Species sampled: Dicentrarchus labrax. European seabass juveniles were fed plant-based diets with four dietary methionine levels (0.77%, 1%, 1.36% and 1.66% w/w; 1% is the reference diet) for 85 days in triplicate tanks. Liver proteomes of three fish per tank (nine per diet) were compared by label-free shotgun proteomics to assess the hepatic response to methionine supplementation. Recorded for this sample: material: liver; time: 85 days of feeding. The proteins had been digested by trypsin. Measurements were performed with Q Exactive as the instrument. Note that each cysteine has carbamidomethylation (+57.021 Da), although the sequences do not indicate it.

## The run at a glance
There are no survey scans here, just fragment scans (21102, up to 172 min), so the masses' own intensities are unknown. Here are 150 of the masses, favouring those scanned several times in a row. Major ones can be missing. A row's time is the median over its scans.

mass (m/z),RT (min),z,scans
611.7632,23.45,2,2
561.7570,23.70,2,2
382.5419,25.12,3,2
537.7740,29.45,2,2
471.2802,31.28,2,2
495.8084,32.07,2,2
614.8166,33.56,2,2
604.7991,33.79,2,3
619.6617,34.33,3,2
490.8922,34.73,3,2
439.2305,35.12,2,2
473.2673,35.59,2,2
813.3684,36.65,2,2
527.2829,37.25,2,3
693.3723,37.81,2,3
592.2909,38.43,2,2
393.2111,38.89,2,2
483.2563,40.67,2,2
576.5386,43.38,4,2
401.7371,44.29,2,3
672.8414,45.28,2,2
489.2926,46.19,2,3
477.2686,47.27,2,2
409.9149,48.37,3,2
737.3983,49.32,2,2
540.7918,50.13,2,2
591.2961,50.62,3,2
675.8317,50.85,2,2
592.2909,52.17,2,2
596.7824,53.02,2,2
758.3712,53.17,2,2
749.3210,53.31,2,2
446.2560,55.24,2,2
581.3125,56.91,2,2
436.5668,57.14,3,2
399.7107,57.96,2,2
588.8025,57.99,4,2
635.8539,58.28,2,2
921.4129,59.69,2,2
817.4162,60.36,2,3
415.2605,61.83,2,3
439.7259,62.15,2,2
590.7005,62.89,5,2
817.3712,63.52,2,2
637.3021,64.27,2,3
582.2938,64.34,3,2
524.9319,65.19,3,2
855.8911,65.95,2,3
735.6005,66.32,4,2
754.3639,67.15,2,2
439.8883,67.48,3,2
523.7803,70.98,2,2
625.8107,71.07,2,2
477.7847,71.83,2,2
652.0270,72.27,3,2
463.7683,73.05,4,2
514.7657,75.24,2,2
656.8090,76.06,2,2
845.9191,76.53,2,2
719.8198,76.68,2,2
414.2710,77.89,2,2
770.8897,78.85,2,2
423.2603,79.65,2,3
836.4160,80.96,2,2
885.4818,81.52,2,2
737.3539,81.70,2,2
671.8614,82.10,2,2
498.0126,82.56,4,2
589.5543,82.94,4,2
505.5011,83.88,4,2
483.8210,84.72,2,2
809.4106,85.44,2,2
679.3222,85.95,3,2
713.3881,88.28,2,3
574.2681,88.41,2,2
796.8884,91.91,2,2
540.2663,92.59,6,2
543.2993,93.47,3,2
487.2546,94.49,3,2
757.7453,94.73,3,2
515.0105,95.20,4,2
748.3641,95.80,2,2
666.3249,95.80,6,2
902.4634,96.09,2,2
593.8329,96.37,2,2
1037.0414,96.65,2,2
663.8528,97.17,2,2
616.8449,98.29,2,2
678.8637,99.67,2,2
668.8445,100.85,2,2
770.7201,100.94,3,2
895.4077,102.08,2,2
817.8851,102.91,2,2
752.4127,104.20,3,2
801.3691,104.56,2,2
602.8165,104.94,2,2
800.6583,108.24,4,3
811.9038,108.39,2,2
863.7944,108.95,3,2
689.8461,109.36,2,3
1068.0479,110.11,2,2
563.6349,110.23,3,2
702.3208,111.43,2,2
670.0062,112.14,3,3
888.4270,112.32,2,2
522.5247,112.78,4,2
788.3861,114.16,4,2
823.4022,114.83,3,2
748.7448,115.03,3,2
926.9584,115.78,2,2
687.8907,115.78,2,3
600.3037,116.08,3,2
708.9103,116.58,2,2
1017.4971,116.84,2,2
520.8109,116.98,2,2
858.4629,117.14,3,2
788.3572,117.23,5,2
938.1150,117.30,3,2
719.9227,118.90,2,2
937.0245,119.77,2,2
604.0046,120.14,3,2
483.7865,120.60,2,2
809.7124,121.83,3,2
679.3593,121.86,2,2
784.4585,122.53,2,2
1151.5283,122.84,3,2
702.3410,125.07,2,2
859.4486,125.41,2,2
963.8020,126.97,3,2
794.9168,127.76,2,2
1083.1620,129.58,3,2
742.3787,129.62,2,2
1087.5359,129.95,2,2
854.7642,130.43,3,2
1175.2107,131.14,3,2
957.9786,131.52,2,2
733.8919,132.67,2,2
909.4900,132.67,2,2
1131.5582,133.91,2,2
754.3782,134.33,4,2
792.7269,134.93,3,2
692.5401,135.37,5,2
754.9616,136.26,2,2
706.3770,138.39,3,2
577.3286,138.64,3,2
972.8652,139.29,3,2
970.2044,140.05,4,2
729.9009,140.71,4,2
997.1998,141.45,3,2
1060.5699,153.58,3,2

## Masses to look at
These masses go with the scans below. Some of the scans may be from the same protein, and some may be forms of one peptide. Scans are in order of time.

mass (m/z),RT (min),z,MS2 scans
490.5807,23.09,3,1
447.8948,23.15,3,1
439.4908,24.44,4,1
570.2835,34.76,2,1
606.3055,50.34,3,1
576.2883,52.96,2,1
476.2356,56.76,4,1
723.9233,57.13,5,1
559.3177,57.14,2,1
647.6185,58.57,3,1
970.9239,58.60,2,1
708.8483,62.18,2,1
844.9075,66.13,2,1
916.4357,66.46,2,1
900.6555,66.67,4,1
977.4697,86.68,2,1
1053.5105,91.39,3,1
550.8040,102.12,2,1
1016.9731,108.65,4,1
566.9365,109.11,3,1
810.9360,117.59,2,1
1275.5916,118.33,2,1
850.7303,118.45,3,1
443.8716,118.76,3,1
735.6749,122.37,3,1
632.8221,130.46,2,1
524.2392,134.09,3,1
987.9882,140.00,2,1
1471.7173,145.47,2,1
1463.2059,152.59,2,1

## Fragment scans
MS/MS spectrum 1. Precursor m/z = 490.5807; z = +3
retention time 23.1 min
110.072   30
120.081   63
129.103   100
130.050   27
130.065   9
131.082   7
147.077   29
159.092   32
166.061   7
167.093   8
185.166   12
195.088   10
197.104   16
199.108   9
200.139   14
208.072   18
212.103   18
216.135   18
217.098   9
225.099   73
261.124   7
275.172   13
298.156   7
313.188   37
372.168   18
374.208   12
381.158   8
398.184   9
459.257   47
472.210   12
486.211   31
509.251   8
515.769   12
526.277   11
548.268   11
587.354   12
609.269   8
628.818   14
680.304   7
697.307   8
Candidate: SHFNPNWKPSKQ
ID confidence: 0.99
From: Homogentisate 1,2-dioxygenase (HGD, E6ZIJ5)
Explained peaks: b2 = 225.099, Imm-F = 120.081, y4 = 459.257, int. KPS = 313.188, Imm-W = 159.092, b4 = 486.211, Imm-H = 110.072, y1 = 147.077, y1-NH3 = 130.050, int. NP = 212.103, b3 = 372.168, int. SK = 216.135, a2 = 197.104, y2 = 275.172, y5 = 587.354, int. PNWK = 526.277, int. PNW = 398.184, b6 = 697.307

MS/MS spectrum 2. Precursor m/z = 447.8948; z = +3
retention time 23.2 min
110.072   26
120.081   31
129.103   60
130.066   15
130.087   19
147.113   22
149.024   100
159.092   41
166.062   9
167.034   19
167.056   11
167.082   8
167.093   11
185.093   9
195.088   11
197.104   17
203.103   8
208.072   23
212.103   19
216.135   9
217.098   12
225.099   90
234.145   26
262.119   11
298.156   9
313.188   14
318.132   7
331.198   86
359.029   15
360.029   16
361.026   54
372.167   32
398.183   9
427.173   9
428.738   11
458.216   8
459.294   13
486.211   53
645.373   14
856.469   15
Against scan 1, the neutral mass is about 128.06 Da lighter. The peaks in common include that scan's b2, b3 and b4. Moved by the same mass: that scan's y2 to 147.113 (y1 here), y4 to 331.198 (y3 here), y5 to 459.294 (y4 here).
Candidate: SHFNPNWKPSK
ID confidence: 0.99
From: Homogentisate 1,2-dioxygenase (HGD, E6ZIJ5)
Explained peaks: b2 = 225.099, y3 = 331.198, y1-H2O = 129.103, b4 = 486.211, Imm-W = 159.092, b3 = 372.167, Imm-F = 120.081, y2 = 234.145, Imm-H = 110.072, y1 = 147.113, y1-NH3 = 130.087, int. NP = 212.103, a2 = 197.104, y7 = 856.469, y5 = 645.373, y3-H2O = 313.188, y4 = 459.294, int. FN = 262.119, y7^2 = 428.738, int. PS = 185.093, y2-H2O = 216.135, int. PNW = 398.183, a4 = 458.216, int. PS-H2O = 167.082

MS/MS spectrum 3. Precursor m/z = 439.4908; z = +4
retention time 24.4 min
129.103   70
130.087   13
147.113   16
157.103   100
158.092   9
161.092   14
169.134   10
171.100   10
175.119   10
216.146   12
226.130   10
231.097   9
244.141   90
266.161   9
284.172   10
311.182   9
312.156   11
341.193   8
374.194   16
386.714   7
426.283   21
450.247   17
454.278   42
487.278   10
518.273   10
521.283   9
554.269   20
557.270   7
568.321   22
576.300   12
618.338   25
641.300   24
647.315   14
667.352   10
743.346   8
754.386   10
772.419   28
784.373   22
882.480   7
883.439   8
Candidate: TSGGRPADLKPVDVTNK
ID confidence: 0.60
From: Non-muscle caldesmon (cald1a, A0A8C4HGR1), if the peptide is right
Explained peaks: y1-H2O = 129.103, y7 = 772.419, y1 = 147.113, a2 = 161.092, y1-NH3 = 130.087, y5 = 576.300, y7^2 = 386.714

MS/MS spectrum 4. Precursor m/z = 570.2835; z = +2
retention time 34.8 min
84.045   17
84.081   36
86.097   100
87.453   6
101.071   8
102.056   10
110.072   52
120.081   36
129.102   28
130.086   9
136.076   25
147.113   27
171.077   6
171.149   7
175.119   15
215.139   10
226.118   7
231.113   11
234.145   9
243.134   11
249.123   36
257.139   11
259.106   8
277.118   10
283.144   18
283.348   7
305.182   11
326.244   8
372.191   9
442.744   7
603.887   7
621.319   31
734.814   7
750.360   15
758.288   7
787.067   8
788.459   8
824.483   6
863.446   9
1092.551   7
Candidate: EFLESTQASK
ID confidence: 0.99
From: Leucine-rich repeat-containing protein 59 (lrrc59, A0A8P4G9U0)
Explained peaks: Imm-L/I = 86.097, Imm-F = 120.081, Imm-K-NH3 = 84.081, a2 = 249.123, y6 = 621.319, y1-H2O = 129.102, y1 = 147.113, Imm-E-H2O = 84.045, y7 = 750.360, y3 = 305.182, int. LE = 243.134, int. LE-CO = 215.139, b2 = 277.118, a1 = 102.056, y2 = 234.145, b3-H2O = 372.191, y8 = 863.446, y1-NH3 = 130.086, Imm-Q = 101.071, b2-H2O = 259.106

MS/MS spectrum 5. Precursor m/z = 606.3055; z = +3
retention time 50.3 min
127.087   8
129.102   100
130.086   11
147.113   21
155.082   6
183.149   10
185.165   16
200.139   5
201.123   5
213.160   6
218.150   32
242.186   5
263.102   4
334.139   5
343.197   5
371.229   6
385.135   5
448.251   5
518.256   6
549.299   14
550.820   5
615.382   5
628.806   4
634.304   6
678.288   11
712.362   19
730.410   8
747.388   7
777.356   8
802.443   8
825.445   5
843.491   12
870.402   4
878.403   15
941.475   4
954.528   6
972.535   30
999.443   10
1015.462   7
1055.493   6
Candidate: KVDFAAGLHTVCGAGDAK
ID confidence: 0.99
From: Homogentisate 1,2-dioxygenase (HGD, E6ZIJ5)
Explained peaks: y1-H2O = 129.102, y2 = 218.150, y1 = 147.113, y9 = 878.403, y1-NH3 = 130.086, y7 = 678.288, b8 = 802.443, y8 = 777.356, y10 = 1015.462, y6 = 518.256, b3 = 343.197, y2-H2O = 200.139, int. DFA = 334.139, y2-NH3 = 201.123, y13^2 = 628.806

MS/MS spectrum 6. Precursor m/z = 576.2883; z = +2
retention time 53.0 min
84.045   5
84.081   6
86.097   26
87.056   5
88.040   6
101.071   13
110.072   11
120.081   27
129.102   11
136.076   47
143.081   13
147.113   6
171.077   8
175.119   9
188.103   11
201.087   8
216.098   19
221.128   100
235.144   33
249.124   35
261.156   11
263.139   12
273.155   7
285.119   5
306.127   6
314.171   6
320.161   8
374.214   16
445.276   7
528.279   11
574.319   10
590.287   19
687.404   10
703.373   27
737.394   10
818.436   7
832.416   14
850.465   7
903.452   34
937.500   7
Candidate: TFAELTDQAR
ID confidence: 0.99
From: Glucuronokinase with putative uridyl pyrophosphorylase (A0A8C4DY47)
Explained peaks: a2 = 221.128, b2 = 249.124, y8 = 903.452, Imm-F = 120.081, y6 = 703.373, Imm-L/I = 86.097, y5 = 590.287, y3 = 374.214, y7 = 832.416, Imm-Q = 101.071, y1 = 175.119, int. AE = 201.087, b3 = 320.161, int. AEL = 314.171, Imm-D = 88.040, Imm-E-H2O = 84.045

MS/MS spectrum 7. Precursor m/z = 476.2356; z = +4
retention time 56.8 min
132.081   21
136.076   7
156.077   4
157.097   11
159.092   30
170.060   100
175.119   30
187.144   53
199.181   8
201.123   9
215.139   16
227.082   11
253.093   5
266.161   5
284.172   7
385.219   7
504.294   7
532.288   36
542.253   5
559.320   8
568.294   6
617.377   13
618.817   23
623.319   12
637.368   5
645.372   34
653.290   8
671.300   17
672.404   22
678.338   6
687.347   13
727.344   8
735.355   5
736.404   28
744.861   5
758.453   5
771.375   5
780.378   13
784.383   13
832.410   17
Candidate: WGVADHTFRPPYYHR
ID confidence: 0.99
From: Homogentisate 1,2-dioxygenase (HGD, E6ZIJ5)
Explained peaks: y1 = 175.119, Imm-W = 159.092, y9^2 = 618.817, y6 = 832.410, y10^2 = 687.347, y12^2 = 780.378, Imm-Y = 136.076, y10-H2O^2 = 678.338, y8^2 = 568.294, y5 = 735.355, y12-H2O^2 = 771.375, y11^2 = 744.861
Another precursor seems to contribute: DRLFILEEEHK (3+), giving y2 = 284.172, b3 = 385.219, b4 = 532.288, y4 = 542.253, b5 = 645.372, y5 = 671.300, b6 = 758.453, y6 = 784.383

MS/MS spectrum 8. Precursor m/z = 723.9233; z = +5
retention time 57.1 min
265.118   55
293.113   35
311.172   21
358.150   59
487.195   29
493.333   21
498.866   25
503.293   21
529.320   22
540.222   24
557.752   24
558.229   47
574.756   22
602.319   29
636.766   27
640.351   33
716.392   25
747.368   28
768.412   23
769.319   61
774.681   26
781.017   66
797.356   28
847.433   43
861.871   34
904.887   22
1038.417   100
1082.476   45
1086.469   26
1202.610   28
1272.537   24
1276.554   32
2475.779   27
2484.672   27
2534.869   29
Candidate: GHYEAKEEGFQPGGASLHSIM[Oxidation]TPHGPDGECFEK
ID confidence: 0.90
From: Homogentisate 1,2-dioxygenase (HGD, E6ZIJ5)
Explained peaks: y9 = 1038.417, y6 = 769.319, b3 = 358.150, b5 = 558.229, b11 = 1276.554, b4 = 487.195, b7-H2O = 797.356, y11^2 = 636.766, y11 = 1272.537, b5-H2O = 540.222, b10^2 = 574.756

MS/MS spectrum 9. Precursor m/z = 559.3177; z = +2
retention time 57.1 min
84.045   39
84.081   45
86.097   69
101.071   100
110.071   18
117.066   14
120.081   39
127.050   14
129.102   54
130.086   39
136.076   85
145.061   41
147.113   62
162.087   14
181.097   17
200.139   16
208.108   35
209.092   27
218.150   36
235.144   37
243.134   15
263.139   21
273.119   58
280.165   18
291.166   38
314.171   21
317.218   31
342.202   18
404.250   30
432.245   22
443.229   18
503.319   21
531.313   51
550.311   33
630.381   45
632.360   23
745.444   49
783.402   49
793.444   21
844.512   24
Candidate: QPVYVVDVAK
ID confidence: 0.99
From: NADH dehydrogenase [ubiquinone] 1 alpha subcomplex subunit 9, mitochondrial (ndufa9a, A0A8C4H288)
Explained peaks: a1 = 101.071, Imm-Y = 136.076, y1 = 147.113, y1-H2O = 129.102, y5 = 531.313, b7-H2O = 783.402, Imm-K-NH3 = 84.081, y6 = 630.381, y1-NH3 = 130.086, Imm-Q-NH3 = 84.045, int. VY-CO = 235.144, y2 = 218.150, b2-H2O = 208.108, p-H2O^2 = 550.311, y3 = 317.218, b2-NH3 = 209.092, y4 = 432.245, int. VY = 263.139, int. VVD = 314.171, y7 = 793.444, y2-H2O = 200.139

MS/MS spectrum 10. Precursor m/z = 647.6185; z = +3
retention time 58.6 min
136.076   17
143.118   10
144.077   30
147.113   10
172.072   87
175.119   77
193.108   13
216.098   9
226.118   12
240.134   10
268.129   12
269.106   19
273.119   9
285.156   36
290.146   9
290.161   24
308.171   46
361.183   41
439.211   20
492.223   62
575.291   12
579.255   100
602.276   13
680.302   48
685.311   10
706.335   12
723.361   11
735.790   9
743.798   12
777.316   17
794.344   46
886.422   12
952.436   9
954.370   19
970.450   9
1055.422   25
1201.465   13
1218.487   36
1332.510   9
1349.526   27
Candidate: NGIGIHMYTCNTSMADR
ID confidence: 0.99
From: Homogentisate 1,2-dioxygenase (HGD, E6ZIJ5)
Explained peaks: y5 = 579.255, b2 = 172.072, y1 = 175.119, y4 = 492.223, y6 = 680.302, int. GIH = 308.171, y7 = 794.344, y3 = 361.183, b3 = 285.156, y10 = 1218.487, a2 = 144.077, y11 = 1349.526, y9 = 1055.422, int. GIHM = 439.211, y8 = 954.370, int. HM = 269.106, y7-NH3 = 777.316, Imm-Y = 136.076, y10-NH3 = 1201.465, b7-NH3 = 706.335, b6-NH3 = 575.291, y12^2 = 743.798, b8 = 886.422, b3-NH3 = 268.129, b7 = 723.361, int. NT = 216.098, y2-NH3 = 273.119, y2 = 290.146, y11-NH3 = 1332.510, b9-NH3 = 970.450

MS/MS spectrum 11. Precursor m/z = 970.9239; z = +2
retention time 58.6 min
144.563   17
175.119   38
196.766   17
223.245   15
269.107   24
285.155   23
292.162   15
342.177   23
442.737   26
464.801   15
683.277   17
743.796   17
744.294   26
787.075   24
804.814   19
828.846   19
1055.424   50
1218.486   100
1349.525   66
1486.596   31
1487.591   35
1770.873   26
Same neutral mass as scan 10, in a different charge state and at about the same time. Shared peaks include that scan's b3, y1, y9, y10, y11 and y12^2.
Candidate: NGIGIHMYTCNTSMADR
ID confidence: 0.90
From: Homogentisate 1,2-dioxygenase (HGD, E6ZIJ5)
Explained peaks: y10 = 1218.486, y11 = 1349.525, y9 = 1055.424, y1 = 175.119, y12 isotope = 1487.591, y12 = 1486.596, y12^2 isotope = 744.294, int. HM = 269.107, b3 = 285.155, b4 = 342.177, y14^2 = 828.846, y12^2 = 743.796

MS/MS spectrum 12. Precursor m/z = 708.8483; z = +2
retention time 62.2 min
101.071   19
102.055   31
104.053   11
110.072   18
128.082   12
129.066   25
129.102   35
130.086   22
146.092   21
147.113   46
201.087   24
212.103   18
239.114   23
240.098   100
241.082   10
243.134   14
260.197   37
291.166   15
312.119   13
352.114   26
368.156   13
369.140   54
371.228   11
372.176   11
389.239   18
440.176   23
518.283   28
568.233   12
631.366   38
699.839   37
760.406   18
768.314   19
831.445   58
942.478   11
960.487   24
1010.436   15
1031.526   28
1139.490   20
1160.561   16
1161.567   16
Candidate: QQEAEAELEELK
ID confidence: 0.99
From: Non-muscle caldesmon (cald1a, A0A8C4HGR1)
Explained peaks: b2-NH3 = 240.098, y7 = 831.445, b3-NH3 = 369.140, y1 = 147.113, y5 = 631.366, y2 = 260.197, p-H2O^2 = 699.839, y1-H2O = 129.102, Imm-E = 102.055, y4 = 518.283, y9 = 1031.526, y8 = 960.487, int. EA = 201.087, b2-H2O = 239.114, b4-NH3 = 440.176, y1-NH3 = 130.086, b10-H2O = 1139.490, b7-H2O = 768.314, a1 = 101.071, y6 = 760.406, y3 = 389.239, y10 isotope = 1161.567, y10 = 1160.561, b9-H2O = 1010.436, int. EL = 243.134, b3-H2O = 368.156, b5-H2O = 568.233, y8-H2O = 942.478, y3-H2O = 371.228, int. ELE = 372.176

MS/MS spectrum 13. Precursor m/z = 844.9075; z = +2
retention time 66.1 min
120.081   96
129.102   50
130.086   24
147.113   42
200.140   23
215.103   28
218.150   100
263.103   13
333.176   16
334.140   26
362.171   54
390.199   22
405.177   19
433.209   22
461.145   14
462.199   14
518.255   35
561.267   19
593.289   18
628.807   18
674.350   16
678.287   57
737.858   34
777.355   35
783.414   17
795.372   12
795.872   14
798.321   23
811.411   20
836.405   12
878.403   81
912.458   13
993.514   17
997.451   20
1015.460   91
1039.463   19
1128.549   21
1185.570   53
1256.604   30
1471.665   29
Relative to scan 5, the neutral mass is about 128.09 Da lighter. The peaks in common include that scan's y1, y2, y6, y7, y8, y9, y10 and y13^2. Moved by the same mass: scan 5's b3 to 215.103 (b2 here), b8 to 674.350 (b7 here).
Candidate: VDFAAGLHTVCGAGDAK
ID confidence: 0.99
From: Homogentisate 1,2-dioxygenase (HGD, E6ZIJ5)
Explained peaks: y2 = 218.150, Imm-F = 120.081, y10 = 1015.460, y9 = 878.403, y7 = 678.287, b3 = 362.171, y12 = 1185.570, y1-H2O = 129.102, y1 = 147.113, y6 = 518.255, y8 = 777.355, y15^2 = 737.858, y13 = 1256.604, b15 = 1471.665, b2 = 215.103, int. DFA = 334.140, y1-NH3 = 130.086, y2-H2O = 200.140, b4 = 433.209, y4 = 390.199, y11 = 1128.549, y10-H2O = 997.451, b8 = 811.411, b6 = 561.267, int. DFAA = 405.177, y13^2 = 628.807, y12^2 = 593.289, b10-H2O = 993.514, a8 = 783.414, y3 = 333.176, b7 = 674.350, y16^2 isotope = 795.872, b9 = 912.458, int. DF = 263.103, y16^2 = 795.372

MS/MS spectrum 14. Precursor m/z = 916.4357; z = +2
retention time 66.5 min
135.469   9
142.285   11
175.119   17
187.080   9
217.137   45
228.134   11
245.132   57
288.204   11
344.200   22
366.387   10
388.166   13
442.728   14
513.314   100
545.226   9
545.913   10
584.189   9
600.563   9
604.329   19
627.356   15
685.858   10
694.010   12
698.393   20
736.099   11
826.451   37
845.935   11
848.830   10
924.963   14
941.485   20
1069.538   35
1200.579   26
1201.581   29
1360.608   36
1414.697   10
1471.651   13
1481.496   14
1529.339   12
Candidate: MLVQCMQDQANPQIR
ID confidence: 0.99
From: Importin-5 (kpnb3, A0A8C4IUE8)
Explained peaks: y4 = 513.314, b2 = 245.132, a2 = 217.137, y7 = 826.451, y11 = 1360.608, y9 = 1069.538, y10 isotope = 1201.581, y10 = 1200.579, b3 = 344.200, y8 = 941.485, y6 = 698.393, y1 = 175.119, y5 = 627.356, y12-NH3 = 1471.651, int. VQC = 388.166, int. VQ = 228.134, y2 = 288.204

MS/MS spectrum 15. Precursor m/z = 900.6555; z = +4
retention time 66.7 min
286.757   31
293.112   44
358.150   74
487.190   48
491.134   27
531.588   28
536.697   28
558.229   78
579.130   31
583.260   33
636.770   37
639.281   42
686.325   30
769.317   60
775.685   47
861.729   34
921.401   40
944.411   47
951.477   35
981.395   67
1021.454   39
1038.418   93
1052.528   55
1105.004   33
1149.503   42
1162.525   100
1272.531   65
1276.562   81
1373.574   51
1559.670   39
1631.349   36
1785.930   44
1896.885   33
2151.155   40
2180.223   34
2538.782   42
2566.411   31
Against scan 8, this peptide measures about 15.99 Da lighter. The peaks in common include that scan's b3, b4, b5, b11, y6, y9, y11 and y11^2.
Candidate: GHYEAKEEGFQPGGASLHSIMTPHGPDGECFEK
ID confidence: 0.90
From: Homogentisate 1,2-dioxygenase (HGD, E6ZIJ5)
Explained peaks: y22^2 = 1162.525, y9 = 1038.418, b11 = 1276.562, b5 = 558.229, b3 = 358.150, y8 = 981.395, y11 = 1272.531, y6 = 769.317, y12 = 1373.574, b4 = 487.190, b8 = 944.411, int. YE = 293.112, y16^2 = 921.401, y18^2 = 1021.454, y11^2 = 636.770, y4 = 583.260, b21-H2O^2 = 1105.004, b6 = 686.325

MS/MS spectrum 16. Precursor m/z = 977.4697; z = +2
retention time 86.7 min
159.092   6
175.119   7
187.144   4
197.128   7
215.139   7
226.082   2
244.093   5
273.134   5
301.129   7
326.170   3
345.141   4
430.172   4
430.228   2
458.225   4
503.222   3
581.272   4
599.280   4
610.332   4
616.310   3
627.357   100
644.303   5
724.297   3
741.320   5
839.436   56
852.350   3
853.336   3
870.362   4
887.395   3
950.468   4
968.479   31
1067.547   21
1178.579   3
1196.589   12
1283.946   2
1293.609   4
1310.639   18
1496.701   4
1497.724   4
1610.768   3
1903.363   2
Candidate: LTENWNEVEPDPNQLR
ID confidence: 0.99
From: Homogentisate 1,2-dioxygenase (HGD, E6ZIJ5)
Explained peaks: y5 = 627.357, y7 = 839.436, y8 = 968.479, y9 = 1067.547, y11 = 1310.639, y10 = 1196.589, y1 = 175.119, b2-H2O = 197.128, b2 = 215.139, int. NW = 301.129, Imm-W = 159.092, int. EN = 244.093, int. NW-CO = 273.134, b6-NH3 = 741.320, b5 = 644.303, y5-NH3 = 610.332, a2 = 187.144, b7-NH3 = 870.362, y8-H2O = 950.468, y12 = 1496.701, y11-NH3 = 1293.609, int. TEN = 345.141, b4 = 458.225, int. ENW = 430.172, y10-H2O = 1178.579, a5 = 616.310, y13 = 1610.768, b7 = 887.395, b3-H2O = 326.170, int. EN-H2O = 226.082, a4 = 430.228

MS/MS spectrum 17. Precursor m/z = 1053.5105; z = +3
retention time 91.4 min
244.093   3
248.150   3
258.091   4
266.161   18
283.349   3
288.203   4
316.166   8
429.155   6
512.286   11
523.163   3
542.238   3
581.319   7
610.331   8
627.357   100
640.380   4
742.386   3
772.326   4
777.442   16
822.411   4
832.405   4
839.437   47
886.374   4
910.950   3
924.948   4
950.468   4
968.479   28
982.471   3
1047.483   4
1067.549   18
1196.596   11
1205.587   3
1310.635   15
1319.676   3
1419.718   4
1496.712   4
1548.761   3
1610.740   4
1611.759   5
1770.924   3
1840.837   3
Compared with scan 16, the neutral mass is about 1204.58 Da heavier. Recurring here: scan 16's y5, y7, y8, y9, y10, y11 and y12. Shifted by that mass: that scan's b2 to 1419.718 (b13 here).
Candidate: HKPFAPVPCGNLTENWNEVEPDPNQLR
ID confidence: 0.99
From: Homogentisate 1,2-dioxygenase (HGD, E6ZIJ5)
Explained peaks: y5 = 627.357, y7 = 839.437, y8 = 968.479, b2 = 266.161, y9 = 1067.549, b7 = 777.442, y11 = 1310.635, y10 = 1196.596, int. PFAPV = 512.286, y5-NH3 = 610.331, int. PFA = 316.166, b5 = 581.319, int. PCGN = 429.155, int. PC = 258.091, y12 = 1496.712, y8-H2O = 950.468, y7-NH3 = 822.411, b13 = 1419.718, b16^2 = 924.948, y2 = 288.203, int. EN = 244.093, b11 = 1205.587, b2-H2O = 248.150, y15 = 1840.837, int. PCGNL = 542.238, y6 = 742.386, b14 = 1548.761

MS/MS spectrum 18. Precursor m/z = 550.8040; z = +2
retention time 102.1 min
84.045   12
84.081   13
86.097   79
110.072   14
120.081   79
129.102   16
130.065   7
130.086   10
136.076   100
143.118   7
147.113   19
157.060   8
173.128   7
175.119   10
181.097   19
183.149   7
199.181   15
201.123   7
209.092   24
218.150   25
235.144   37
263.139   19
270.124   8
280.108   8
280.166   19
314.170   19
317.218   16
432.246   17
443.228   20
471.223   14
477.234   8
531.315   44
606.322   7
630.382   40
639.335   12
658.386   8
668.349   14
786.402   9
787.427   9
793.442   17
Relative to scan 9, this peptide measures about 17.03 Da lighter. Shared peaks include scan 9's y1, y2, y3, y4, y5, y6 and y7.
Candidate: [Gln->pyro-Glu]-QPVYVVDVAK
ID confidence: 0.99
From: NADH dehydrogenase [ubiquinone] 1 alpha subcomplex subunit 9, mitochondrial (ndufa9a, A0A8C4H288)
Explained peaks: Imm-Y = 136.076, y5 = 531.315, y6 = 630.382, int. VY-CO = 235.144, y2 = 218.150, b2 = 209.092, a4 = 443.228, a2 = 181.097, a3 = 280.166, int. VY = 263.139, y1 = 147.113, int. VVD = 314.170, y7 = 793.442, y4 = 432.246, y3 = 317.218, y1-H2O = 129.102, b4 = 471.223, Imm-K-NH3 = 84.081, a1 = 84.045, y1-NH3 = 130.086, int. YVVD = 477.234, y2-NH3 = 201.123

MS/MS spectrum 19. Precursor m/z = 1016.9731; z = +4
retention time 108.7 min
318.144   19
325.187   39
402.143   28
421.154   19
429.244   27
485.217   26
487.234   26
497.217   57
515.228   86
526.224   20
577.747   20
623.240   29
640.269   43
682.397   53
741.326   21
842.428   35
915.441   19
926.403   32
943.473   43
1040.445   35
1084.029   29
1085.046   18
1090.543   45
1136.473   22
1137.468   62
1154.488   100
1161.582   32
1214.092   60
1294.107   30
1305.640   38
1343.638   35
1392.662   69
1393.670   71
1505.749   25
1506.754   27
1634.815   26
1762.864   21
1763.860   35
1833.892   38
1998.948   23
Candidate: CPGSLPEGQNNPQVCPYGLYAEQLSGSAFTCPRPANK
ID confidence: 0.98
From: Homogentisate 1,2-dioxygenase (HGD, E6ZIJ5)
Explained peaks: b11 = 1154.488, b5 = 515.228, y13 isotope = 1393.670, y13 = 1392.662, b11-NH3 = 1137.468, y22^2 = 1214.092, b5-H2O = 497.217, y6 = 682.397, y9 = 1090.543, int. PEGQNN = 640.269, y8 = 943.473, int. PQV = 325.187, y12 = 1305.640, y17 = 1833.892, b10 = 1040.445, y7 = 842.428, y24^2 = 1343.638, y16 isotope = 1763.860, b9 = 926.403, y10 = 1161.582, y23^2 = 1294.107, y20^2 = 1084.029, b4 = 402.143, y14 isotope = 1506.754, y4 = 429.244, a5 = 487.234, int. PQVC = 485.217, y14 = 1505.749, b11-H2O = 1136.473, b7 = 741.326, y16 = 1762.864, int. PEGQN = 526.224, int. PYG = 318.144, int. CPY = 421.154

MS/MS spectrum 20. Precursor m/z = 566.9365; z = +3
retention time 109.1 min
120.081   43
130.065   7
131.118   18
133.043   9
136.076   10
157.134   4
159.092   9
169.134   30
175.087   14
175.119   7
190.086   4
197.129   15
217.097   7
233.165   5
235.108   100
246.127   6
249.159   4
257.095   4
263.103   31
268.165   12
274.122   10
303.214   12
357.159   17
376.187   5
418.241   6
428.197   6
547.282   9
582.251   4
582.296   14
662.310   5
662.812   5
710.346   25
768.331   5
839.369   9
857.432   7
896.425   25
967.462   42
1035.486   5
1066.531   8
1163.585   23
Candidate: DFLCPVAWYEDRK
ID confidence: 0.99
From: Homogentisate 1,2-dioxygenase (HGD, E6ZIJ5)
Explained peaks: a2 = 235.108, Imm-F = 120.081, y7 = 967.462, b2 = 263.103, int. PV-CO = 169.134, y6 = 896.425, y5 = 710.346, y9 = 1163.585, int. CPV = 357.159, int. PV = 197.129, y9^2 = 582.296, int. PVA = 268.165, y2 = 303.214, Imm-Y = 136.076, int. LC = 274.122, y4 = 547.282, Imm-W = 159.092, Imm-C(cam) = 133.043, y8 = 1066.531, y3 = 418.241, int. LC-CO = 246.127, int. CPVA = 428.197, y10^2 isotope = 662.812, b3 = 376.187, b12-NH3^2 = 768.331, y10^2 = 662.310

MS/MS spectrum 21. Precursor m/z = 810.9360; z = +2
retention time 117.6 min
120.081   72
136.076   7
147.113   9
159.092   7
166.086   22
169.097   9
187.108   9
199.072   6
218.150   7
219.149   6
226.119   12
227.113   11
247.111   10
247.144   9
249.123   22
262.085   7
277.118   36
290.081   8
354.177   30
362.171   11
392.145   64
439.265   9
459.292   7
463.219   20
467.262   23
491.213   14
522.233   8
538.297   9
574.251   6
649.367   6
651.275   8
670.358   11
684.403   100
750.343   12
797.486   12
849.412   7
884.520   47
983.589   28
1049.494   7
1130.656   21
Candidate: FEDVFVSIPQQIAK
ID confidence: 0.99
From: NADH dehydrogenase [ubiquinone] 1 alpha subcomplex subunit 9, mitochondrial (ndufa9a, A0A8C4H288)
Explained peaks: y6 = 684.403, Imm-F = 120.081, b3 = 392.145, y8 = 884.520, b2 = 277.118, int. PQQ = 354.177, y9 = 983.589, int. IPQQ = 467.262, a2 = 249.123, y10 = 1130.656, a4 = 463.219, b4 = 491.213, y7 = 797.486, int. PQ = 226.119, int. DVF = 362.171, int. VF = 247.144, int. VS = 187.108, int. VS-H2O = 169.097, int. PQQIA = 538.297, y1 = 147.113, y4 = 459.292, y2 = 218.150, int. VF-CO = 219.149

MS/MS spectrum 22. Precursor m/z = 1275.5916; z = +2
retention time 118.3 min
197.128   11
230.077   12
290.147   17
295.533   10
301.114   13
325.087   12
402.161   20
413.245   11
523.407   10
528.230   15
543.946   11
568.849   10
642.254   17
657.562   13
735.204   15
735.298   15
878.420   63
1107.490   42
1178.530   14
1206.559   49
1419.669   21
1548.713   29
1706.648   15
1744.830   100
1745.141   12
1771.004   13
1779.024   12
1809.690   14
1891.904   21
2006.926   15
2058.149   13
Candidate: WATANDFPVENVVNDGSTTLEDR
ID confidence: 0.90
From: Glucuronokinase with putative uridyl pyrophosphorylase (A0A8C4DY47)
Explained peaks: y16 = 1744.830, y8 = 878.420, y11 = 1206.559, y10 = 1107.490, y14 = 1548.713, y17 = 1891.904, y13 = 1419.669, y3-NH3 = 402.161, y2 = 290.147, b6-NH3 = 642.254, y18 = 2006.926, int. AND = 301.114, int. ND = 230.077, int. PV = 197.128

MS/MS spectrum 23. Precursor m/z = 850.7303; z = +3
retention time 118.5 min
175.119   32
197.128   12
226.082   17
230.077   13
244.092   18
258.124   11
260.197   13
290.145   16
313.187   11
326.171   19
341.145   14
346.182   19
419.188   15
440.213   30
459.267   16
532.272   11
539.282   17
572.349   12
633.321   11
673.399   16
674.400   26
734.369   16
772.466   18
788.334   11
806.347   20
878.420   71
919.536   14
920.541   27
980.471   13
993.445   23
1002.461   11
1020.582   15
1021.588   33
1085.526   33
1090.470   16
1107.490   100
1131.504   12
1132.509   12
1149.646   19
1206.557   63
The same neutral mass as scan 22, in a different charge state and at about the same time. Shared peaks include that scan's y2, y8, y10 and y11.
Candidate: WATANDFPVENVVNDGSTTLEDR
ID confidence: 0.99
From: Glucuronokinase with putative uridyl pyrophosphorylase (A0A8C4DY47)
Explained peaks: y10 = 1107.490, y8 = 878.420, y11 = 1206.557, y1 = 175.119, int. PVEN = 440.213, y9 = 993.445, b7 = 806.347, int. PVE = 326.171, int. EN = 244.092, int. PVENV = 539.282, int. EN-H2O = 226.082, y10-NH3 = 1090.470, y2 = 290.145, y6 = 734.369, y3 = 419.188, int. ND = 230.077, b10 isotope = 1132.509, int. PV = 197.128, b10 = 1131.504, y4 = 532.272, b2 = 258.124, b9 = 1002.461, y5 = 633.321, int. NVV = 313.187, b7-H2O = 788.334
Another precursor seems to contribute: FGTDEQTFVTILGNR (2+), giving y3 = 346.182, y4 = 459.267, y5 = 572.349, y6 = 673.399, y7 = 772.466, y8 = 919.536, y9 = 1020.582

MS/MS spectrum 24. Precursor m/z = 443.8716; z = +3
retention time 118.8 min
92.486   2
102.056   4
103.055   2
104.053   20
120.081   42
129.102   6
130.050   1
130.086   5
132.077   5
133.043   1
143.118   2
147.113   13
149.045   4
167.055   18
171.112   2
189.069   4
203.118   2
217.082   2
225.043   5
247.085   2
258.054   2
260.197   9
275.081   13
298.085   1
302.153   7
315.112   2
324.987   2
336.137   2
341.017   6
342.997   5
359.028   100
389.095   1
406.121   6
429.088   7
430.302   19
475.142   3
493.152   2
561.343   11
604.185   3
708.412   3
Candidate: NCMSEFMGLIK
ID confidence: 0.99
From: Homogentisate 1,2-dioxygenase (HGD, E6ZIJ5)
Explained peaks: Imm-F = 120.081, Imm-M = 104.053, y4 = 430.302, b2 = 275.081, y1 = 147.113, y5 = 561.343, y2 = 260.197, int. MGL = 302.153, y1-H2O = 129.102, b3 = 406.121, y1-NH3 = 130.086, Imm-E = 102.056, int. MG = 189.069, y6 = 708.412, b4-H2O = 475.142, b5-H2O = 604.185, int. FMG = 336.137, b4 = 493.152, int. GL-CO = 143.118, int. GL = 171.112, a2 = 247.085, int. SE = 217.082, b2-NH3 = 258.054, Imm-C(cam) = 133.043, b3-NH3 = 389.095

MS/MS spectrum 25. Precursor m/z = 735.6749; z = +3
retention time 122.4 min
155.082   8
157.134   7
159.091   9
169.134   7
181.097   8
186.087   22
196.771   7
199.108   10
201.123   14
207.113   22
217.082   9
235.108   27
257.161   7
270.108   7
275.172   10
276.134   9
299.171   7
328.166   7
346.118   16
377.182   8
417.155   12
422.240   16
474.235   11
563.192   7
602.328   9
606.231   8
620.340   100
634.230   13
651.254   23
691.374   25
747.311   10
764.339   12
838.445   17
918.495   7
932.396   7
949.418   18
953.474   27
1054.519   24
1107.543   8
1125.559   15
Candidate: YAACNAIGQMATDFAPTFQK
ID confidence: 0.99
From: Importin-5 (kpnb3, A0A8C4IUE8)
Explained peaks: y5 = 620.340, y8 = 953.474, b2 = 235.108, y6 = 691.374, y9 = 1054.519, b6 = 651.254, a2 = 207.113, int. NA = 186.087, b9 = 949.418, y7 = 838.445, int. ACN = 346.118, y3 = 422.240, y10 = 1125.559, b6-NH3 = 634.230, b7 = 764.339, int. AACN = 417.155, int. PTFQ = 474.235, int. PT = 199.108, b7-NH3 = 747.311, y2 = 275.172, int. FQ = 276.134, int. TD = 217.082, y5-H2O = 602.328, int. TFQ = 377.182, int. PT-H2O = 181.097, y10-H2O = 1107.543, b9-NH3 = 932.396, b5-NH3 = 563.192, int. NAI = 299.171, y2-H2O = 257.161

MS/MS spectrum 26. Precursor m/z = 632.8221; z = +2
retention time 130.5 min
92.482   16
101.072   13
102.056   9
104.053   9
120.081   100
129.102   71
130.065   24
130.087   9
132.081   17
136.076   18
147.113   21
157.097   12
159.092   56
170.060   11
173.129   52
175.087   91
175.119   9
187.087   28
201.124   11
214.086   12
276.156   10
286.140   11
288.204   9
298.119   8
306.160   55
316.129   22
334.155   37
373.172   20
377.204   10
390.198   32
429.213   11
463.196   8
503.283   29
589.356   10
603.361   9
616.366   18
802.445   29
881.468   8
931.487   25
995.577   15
Candidate: FWEWLINEK
ID confidence: 0.99
From: Glucuronokinase with putative uridyl pyrophosphorylase (A0A8C4DY47)
Explained peaks: Imm-F = 120.081, y1-H2O = 129.102, Imm-W = 159.092, a2 = 306.160, b2 = 334.155, y3 = 390.198, y6 = 802.445, y4 = 503.283, y7 = 931.487, int. WE = 316.129, y1 = 147.113, y3-NH3 = 373.172, y5 = 616.366, int. EWL = 429.213, y2 = 276.156, y1-NH3 = 130.087, Imm-E = 102.056, int. WE-H2O = 298.119, b3 = 463.196

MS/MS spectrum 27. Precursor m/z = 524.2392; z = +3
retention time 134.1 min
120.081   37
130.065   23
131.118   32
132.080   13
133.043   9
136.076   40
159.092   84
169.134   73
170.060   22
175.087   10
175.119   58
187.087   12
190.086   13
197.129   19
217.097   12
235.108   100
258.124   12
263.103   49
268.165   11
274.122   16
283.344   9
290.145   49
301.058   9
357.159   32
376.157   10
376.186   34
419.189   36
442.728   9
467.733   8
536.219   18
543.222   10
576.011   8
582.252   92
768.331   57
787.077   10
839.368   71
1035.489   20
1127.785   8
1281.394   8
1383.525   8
Against scan 20, this peptide measures about 128.09 Da lighter. The peaks in common include that scan's b2 and b3. Shifted by that mass: scan 20's y2 to 175.119 (y1 here), y3 to 290.145 (y2 here), y4 to 419.189 (y3 here), y5 to 582.252 (y4 here), y6 to 768.331 (y5 here).
Candidate: DFLCPVAWYEDR
ID confidence: 0.99
From: Homogentisate 1,2-dioxygenase (HGD, E6ZIJ5)
Explained peaks: a2 = 235.108, y4 = 582.252, Imm-W = 159.092, int. PV-CO = 169.134, y6 = 839.368, y1 = 175.119, y5 = 768.331, b2 = 263.103, y2 = 290.145, Imm-Y = 136.076, Imm-F = 120.081, y3 = 419.189, b3 = 376.186, int. CPV = 357.159, y8 = 1035.489, int. PV = 197.129, b4 = 536.219, int. LC = 274.122, int. AW = 258.124, int. PVA = 268.165, y5-NH3^2 = 376.157, Imm-C(cam) = 133.043

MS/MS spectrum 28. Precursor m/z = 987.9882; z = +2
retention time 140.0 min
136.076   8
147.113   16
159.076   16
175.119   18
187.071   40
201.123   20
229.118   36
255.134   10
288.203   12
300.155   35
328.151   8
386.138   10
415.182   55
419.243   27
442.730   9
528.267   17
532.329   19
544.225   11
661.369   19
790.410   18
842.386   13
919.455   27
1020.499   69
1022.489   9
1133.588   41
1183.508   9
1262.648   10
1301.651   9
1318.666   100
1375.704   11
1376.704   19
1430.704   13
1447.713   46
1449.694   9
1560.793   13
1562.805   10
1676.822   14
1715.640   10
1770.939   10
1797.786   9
Candidate: DALDLEGQLTEEEIMIR
ID confidence: 0.99
From: a variant or close relative of Glutaryl-CoA dehydrogenase, mitochondrial (LOC127355965, A0A8C4NQ09)
Explained peaks: y11 = 1318.666, y8 = 1020.499, b4 = 415.182, y12 = 1447.713, y9 = 1133.588, b2 = 187.071, int. LD = 229.118, b3 = 300.155, y7 = 919.455, y3 = 419.243, int. LD-CO = 201.123, y4 = 532.329, y5 = 661.369, y1 = 175.119, y6 = 790.410, b5 = 528.267, a2 = 159.076, y13 = 1560.793, b8 = 842.386, y2 = 288.203, y11-NH3 = 1301.651

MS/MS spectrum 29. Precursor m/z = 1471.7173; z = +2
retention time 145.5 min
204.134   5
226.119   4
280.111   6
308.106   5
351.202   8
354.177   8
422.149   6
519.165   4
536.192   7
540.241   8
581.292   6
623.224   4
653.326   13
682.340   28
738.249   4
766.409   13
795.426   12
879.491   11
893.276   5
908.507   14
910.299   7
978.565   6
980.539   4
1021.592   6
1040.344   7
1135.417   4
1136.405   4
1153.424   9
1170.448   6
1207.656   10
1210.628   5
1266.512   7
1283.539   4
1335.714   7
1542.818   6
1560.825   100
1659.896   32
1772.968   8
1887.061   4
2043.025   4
Candidate: CFNNSDGDFLIVPQQGEILITTEFGK
ID confidence: 0.99
From: Homogentisate 1,2-dioxygenase (HGD, E6ZIJ5)
Explained peaks: y14 = 1560.825, y15 = 1659.896, y6 = 682.340, y8 = 908.507, int. PQQGEI = 653.326, y7 = 795.426, y11 = 1207.656, b10-NH3 = 1153.424, y16 = 1772.968, y3 = 351.202, int. PQQGE = 540.241, int. PQQ = 354.177, b8 = 910.299, b9-NH3 = 1040.344, y12 = 1335.714, b11-NH3 = 1266.512, b4 = 536.192, a2 = 280.111, b10 = 1170.448, y14-H2O = 1542.818, y5 = 581.292, b3 = 422.149, y9 = 1021.592, y2 = 204.134, b2 = 308.106, b8-NH3 = 893.276, b11 = 1283.539, int. PQ = 226.119, b5 = 623.224, b6 = 738.249, b4-NH3 = 519.165

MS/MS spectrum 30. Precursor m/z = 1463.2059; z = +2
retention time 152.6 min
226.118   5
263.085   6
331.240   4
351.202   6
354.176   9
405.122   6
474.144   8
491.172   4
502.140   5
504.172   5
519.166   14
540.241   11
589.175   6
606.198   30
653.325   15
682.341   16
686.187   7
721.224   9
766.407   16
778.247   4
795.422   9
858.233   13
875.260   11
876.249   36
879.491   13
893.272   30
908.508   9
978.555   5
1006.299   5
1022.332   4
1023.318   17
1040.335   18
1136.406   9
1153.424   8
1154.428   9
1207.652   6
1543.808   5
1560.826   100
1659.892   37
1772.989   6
Compared with scan 29, this peptide measures about 17.02 Da lighter. Recurring here: scan 29's y3, y6, y7, y8, y11, y14, y15 and y16. Moved by the same mass: scan 29's b3 to 405.122, b4 to 519.166, b5 to 606.198, b6 to 721.224, b8 to 893.272.
Candidate: CFN[Ammonia-loss]NSDGDFLIVPQQGEILITTEFGK
ID confidence: 0.60
Other candidates: CFNN[Ammonia-loss]SDGDFLIVPQQGEILITTEFGK, 0.15
Too few site-determining ions to place the modification firmly.
From: Homogentisate 1,2-dioxygenase (HGD, E6ZIJ5), if the peptide is right
Explained peaks, taking the likeliest candidate: y14 = 1560.826, y15 = 1659.892, b8-NH3 = 876.249, b5 = 606.198, b8 = 893.272, b9 = 1040.335, b9-NH3 = 1023.318, y6 = 682.341, int. PQQGEI = 653.325, b4 = 519.166, b8-H2O = 875.260, int. PQQGE = 540.241, b10-NH3 = 1136.406, y8 = 908.508, y7 = 795.422, int. PQQ = 354.176, b10 isotope = 1154.428, b6 = 721.224, b10 = 1153.424, b3 = 405.122, b5-NH3 = 589.175, y3 = 351.202, y11 = 1207.652, y16 = 1772.989, y14-NH3 = 1543.808, int. PQ = 226.118, b4-NH3 = 502.140, b7 = 778.247, b9-H2O = 1022.332, a4 = 491.172

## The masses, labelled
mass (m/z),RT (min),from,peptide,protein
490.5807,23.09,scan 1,SHFNPNWKPSKQ,HGD
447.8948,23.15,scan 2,SHFNPNWKPSK,HGD
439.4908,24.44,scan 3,TSGGRPADLKPVDVTNK (uncertain),"cald1a, if the peptide is right"
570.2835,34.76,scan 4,EFLESTQASK,lrrc59
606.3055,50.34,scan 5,KVDFAAGLHTVCGAGDAK,HGD
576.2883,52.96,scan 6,TFAELTDQAR,Glucuronokinase with putative uridyl pyrophosphorylase (A0A8C4DY47)
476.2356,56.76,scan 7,WGVADHTFRPPYYHR,HGD
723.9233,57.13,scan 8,GHYEAKEEGFQPGGASLHSIM[Oxidation]TPHGPDGECFEK,HGD
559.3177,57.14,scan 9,QPVYVVDVAK,ndufa9a
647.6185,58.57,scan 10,NGIGIHMYTCNTSMADR,HGD
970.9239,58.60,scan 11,NGIGIHMYTCNTSMADR,HGD
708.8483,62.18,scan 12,QQEAEAELEELK,cald1a
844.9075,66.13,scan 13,VDFAAGLHTVCGAGDAK,HGD
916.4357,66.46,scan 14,MLVQCMQDQANPQIR,kpnb3
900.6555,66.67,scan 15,GHYEAKEEGFQPGGASLHSIMTPHGPDGECFEK,HGD
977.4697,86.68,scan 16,LTENWNEVEPDPNQLR,HGD
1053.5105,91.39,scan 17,HKPFAPVPCGNLTENWNEVEPDPNQLR,HGD
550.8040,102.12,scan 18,[Gln->pyro-Glu]-QPVYVVDVAK,ndufa9a
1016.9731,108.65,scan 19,CPGSLPEGQNNPQVCPYGLYAEQLSGSAFTCPRPANK,HGD
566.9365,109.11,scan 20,DFLCPVAWYEDRK,HGD
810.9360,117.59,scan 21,FEDVFVSIPQQIAK,ndufa9a
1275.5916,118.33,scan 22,WATANDFPVENVVNDGSTTLEDR,Glucuronokinase with putative uridyl pyrophosphorylase (A0A8C4DY47)
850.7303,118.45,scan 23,WATANDFPVENVVNDGSTTLEDR,Glucuronokinase with putative uridyl pyrophosphorylase (A0A8C4DY47)
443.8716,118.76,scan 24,NCMSEFMGLIK,HGD
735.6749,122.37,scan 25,YAACNAIGQMATDFAPTFQK,kpnb3
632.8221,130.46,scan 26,FWEWLINEK,Glucuronokinase with putative uridyl pyrophosphorylase (A0A8C4DY47)
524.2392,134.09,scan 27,DFLCPVAWYEDR,HGD
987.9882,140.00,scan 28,DALDLEGQLTEEEIMIR,"a variant or close relative of Glutaryl-CoA dehydrogenase, mitochondrial (A0A8C4NQ09)"
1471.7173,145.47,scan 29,CFNNSDGDFLIVPQQGEILITTEFGK,HGD
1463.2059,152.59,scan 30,CFN[Ammonia-loss]NSDGDFLIVPQQGEILITTEFGK (uncertain),"HGD, if the peptide is right"

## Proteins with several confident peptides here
- Scans 1, 2, 5, 7, 8, 10, 11, 13, 15, 16, 17, 19, 20, 24, 27 and 29: 14 peptides of Homogentisate 1,2-dioxygenase (HGD, E6ZIJ5). These scans cover residues 21-57, 70-96, 109-126, 129-171, 226-238, 322-380 and 432-443 of its 443 residues. Scan 30 may belong here too.
- Scans 6, 22, 23 and 26: 3 peptides of Glucuronokinase with putative uridyl pyrophosphorylase (A0A8C4DY47). These scans cover residues 77-99, 217-225 and 497-506 of its 597 residues.
- Scans 9, 18 and 21: 2 peptides of NADH dehydrogenase [ubiquinone] 1 alpha subcomplex subunit 9, mitochondrial (ndufa9a, A0A8C4H288). These scans cover residues 146-159 and 244-253 of its 383 residues.
- Scans 14 and 25: 2 peptides of Importin-5 (kpnb3, A0A8C4IUE8). These scans cover residues 172-186 and 413-432 of its 1093 residues.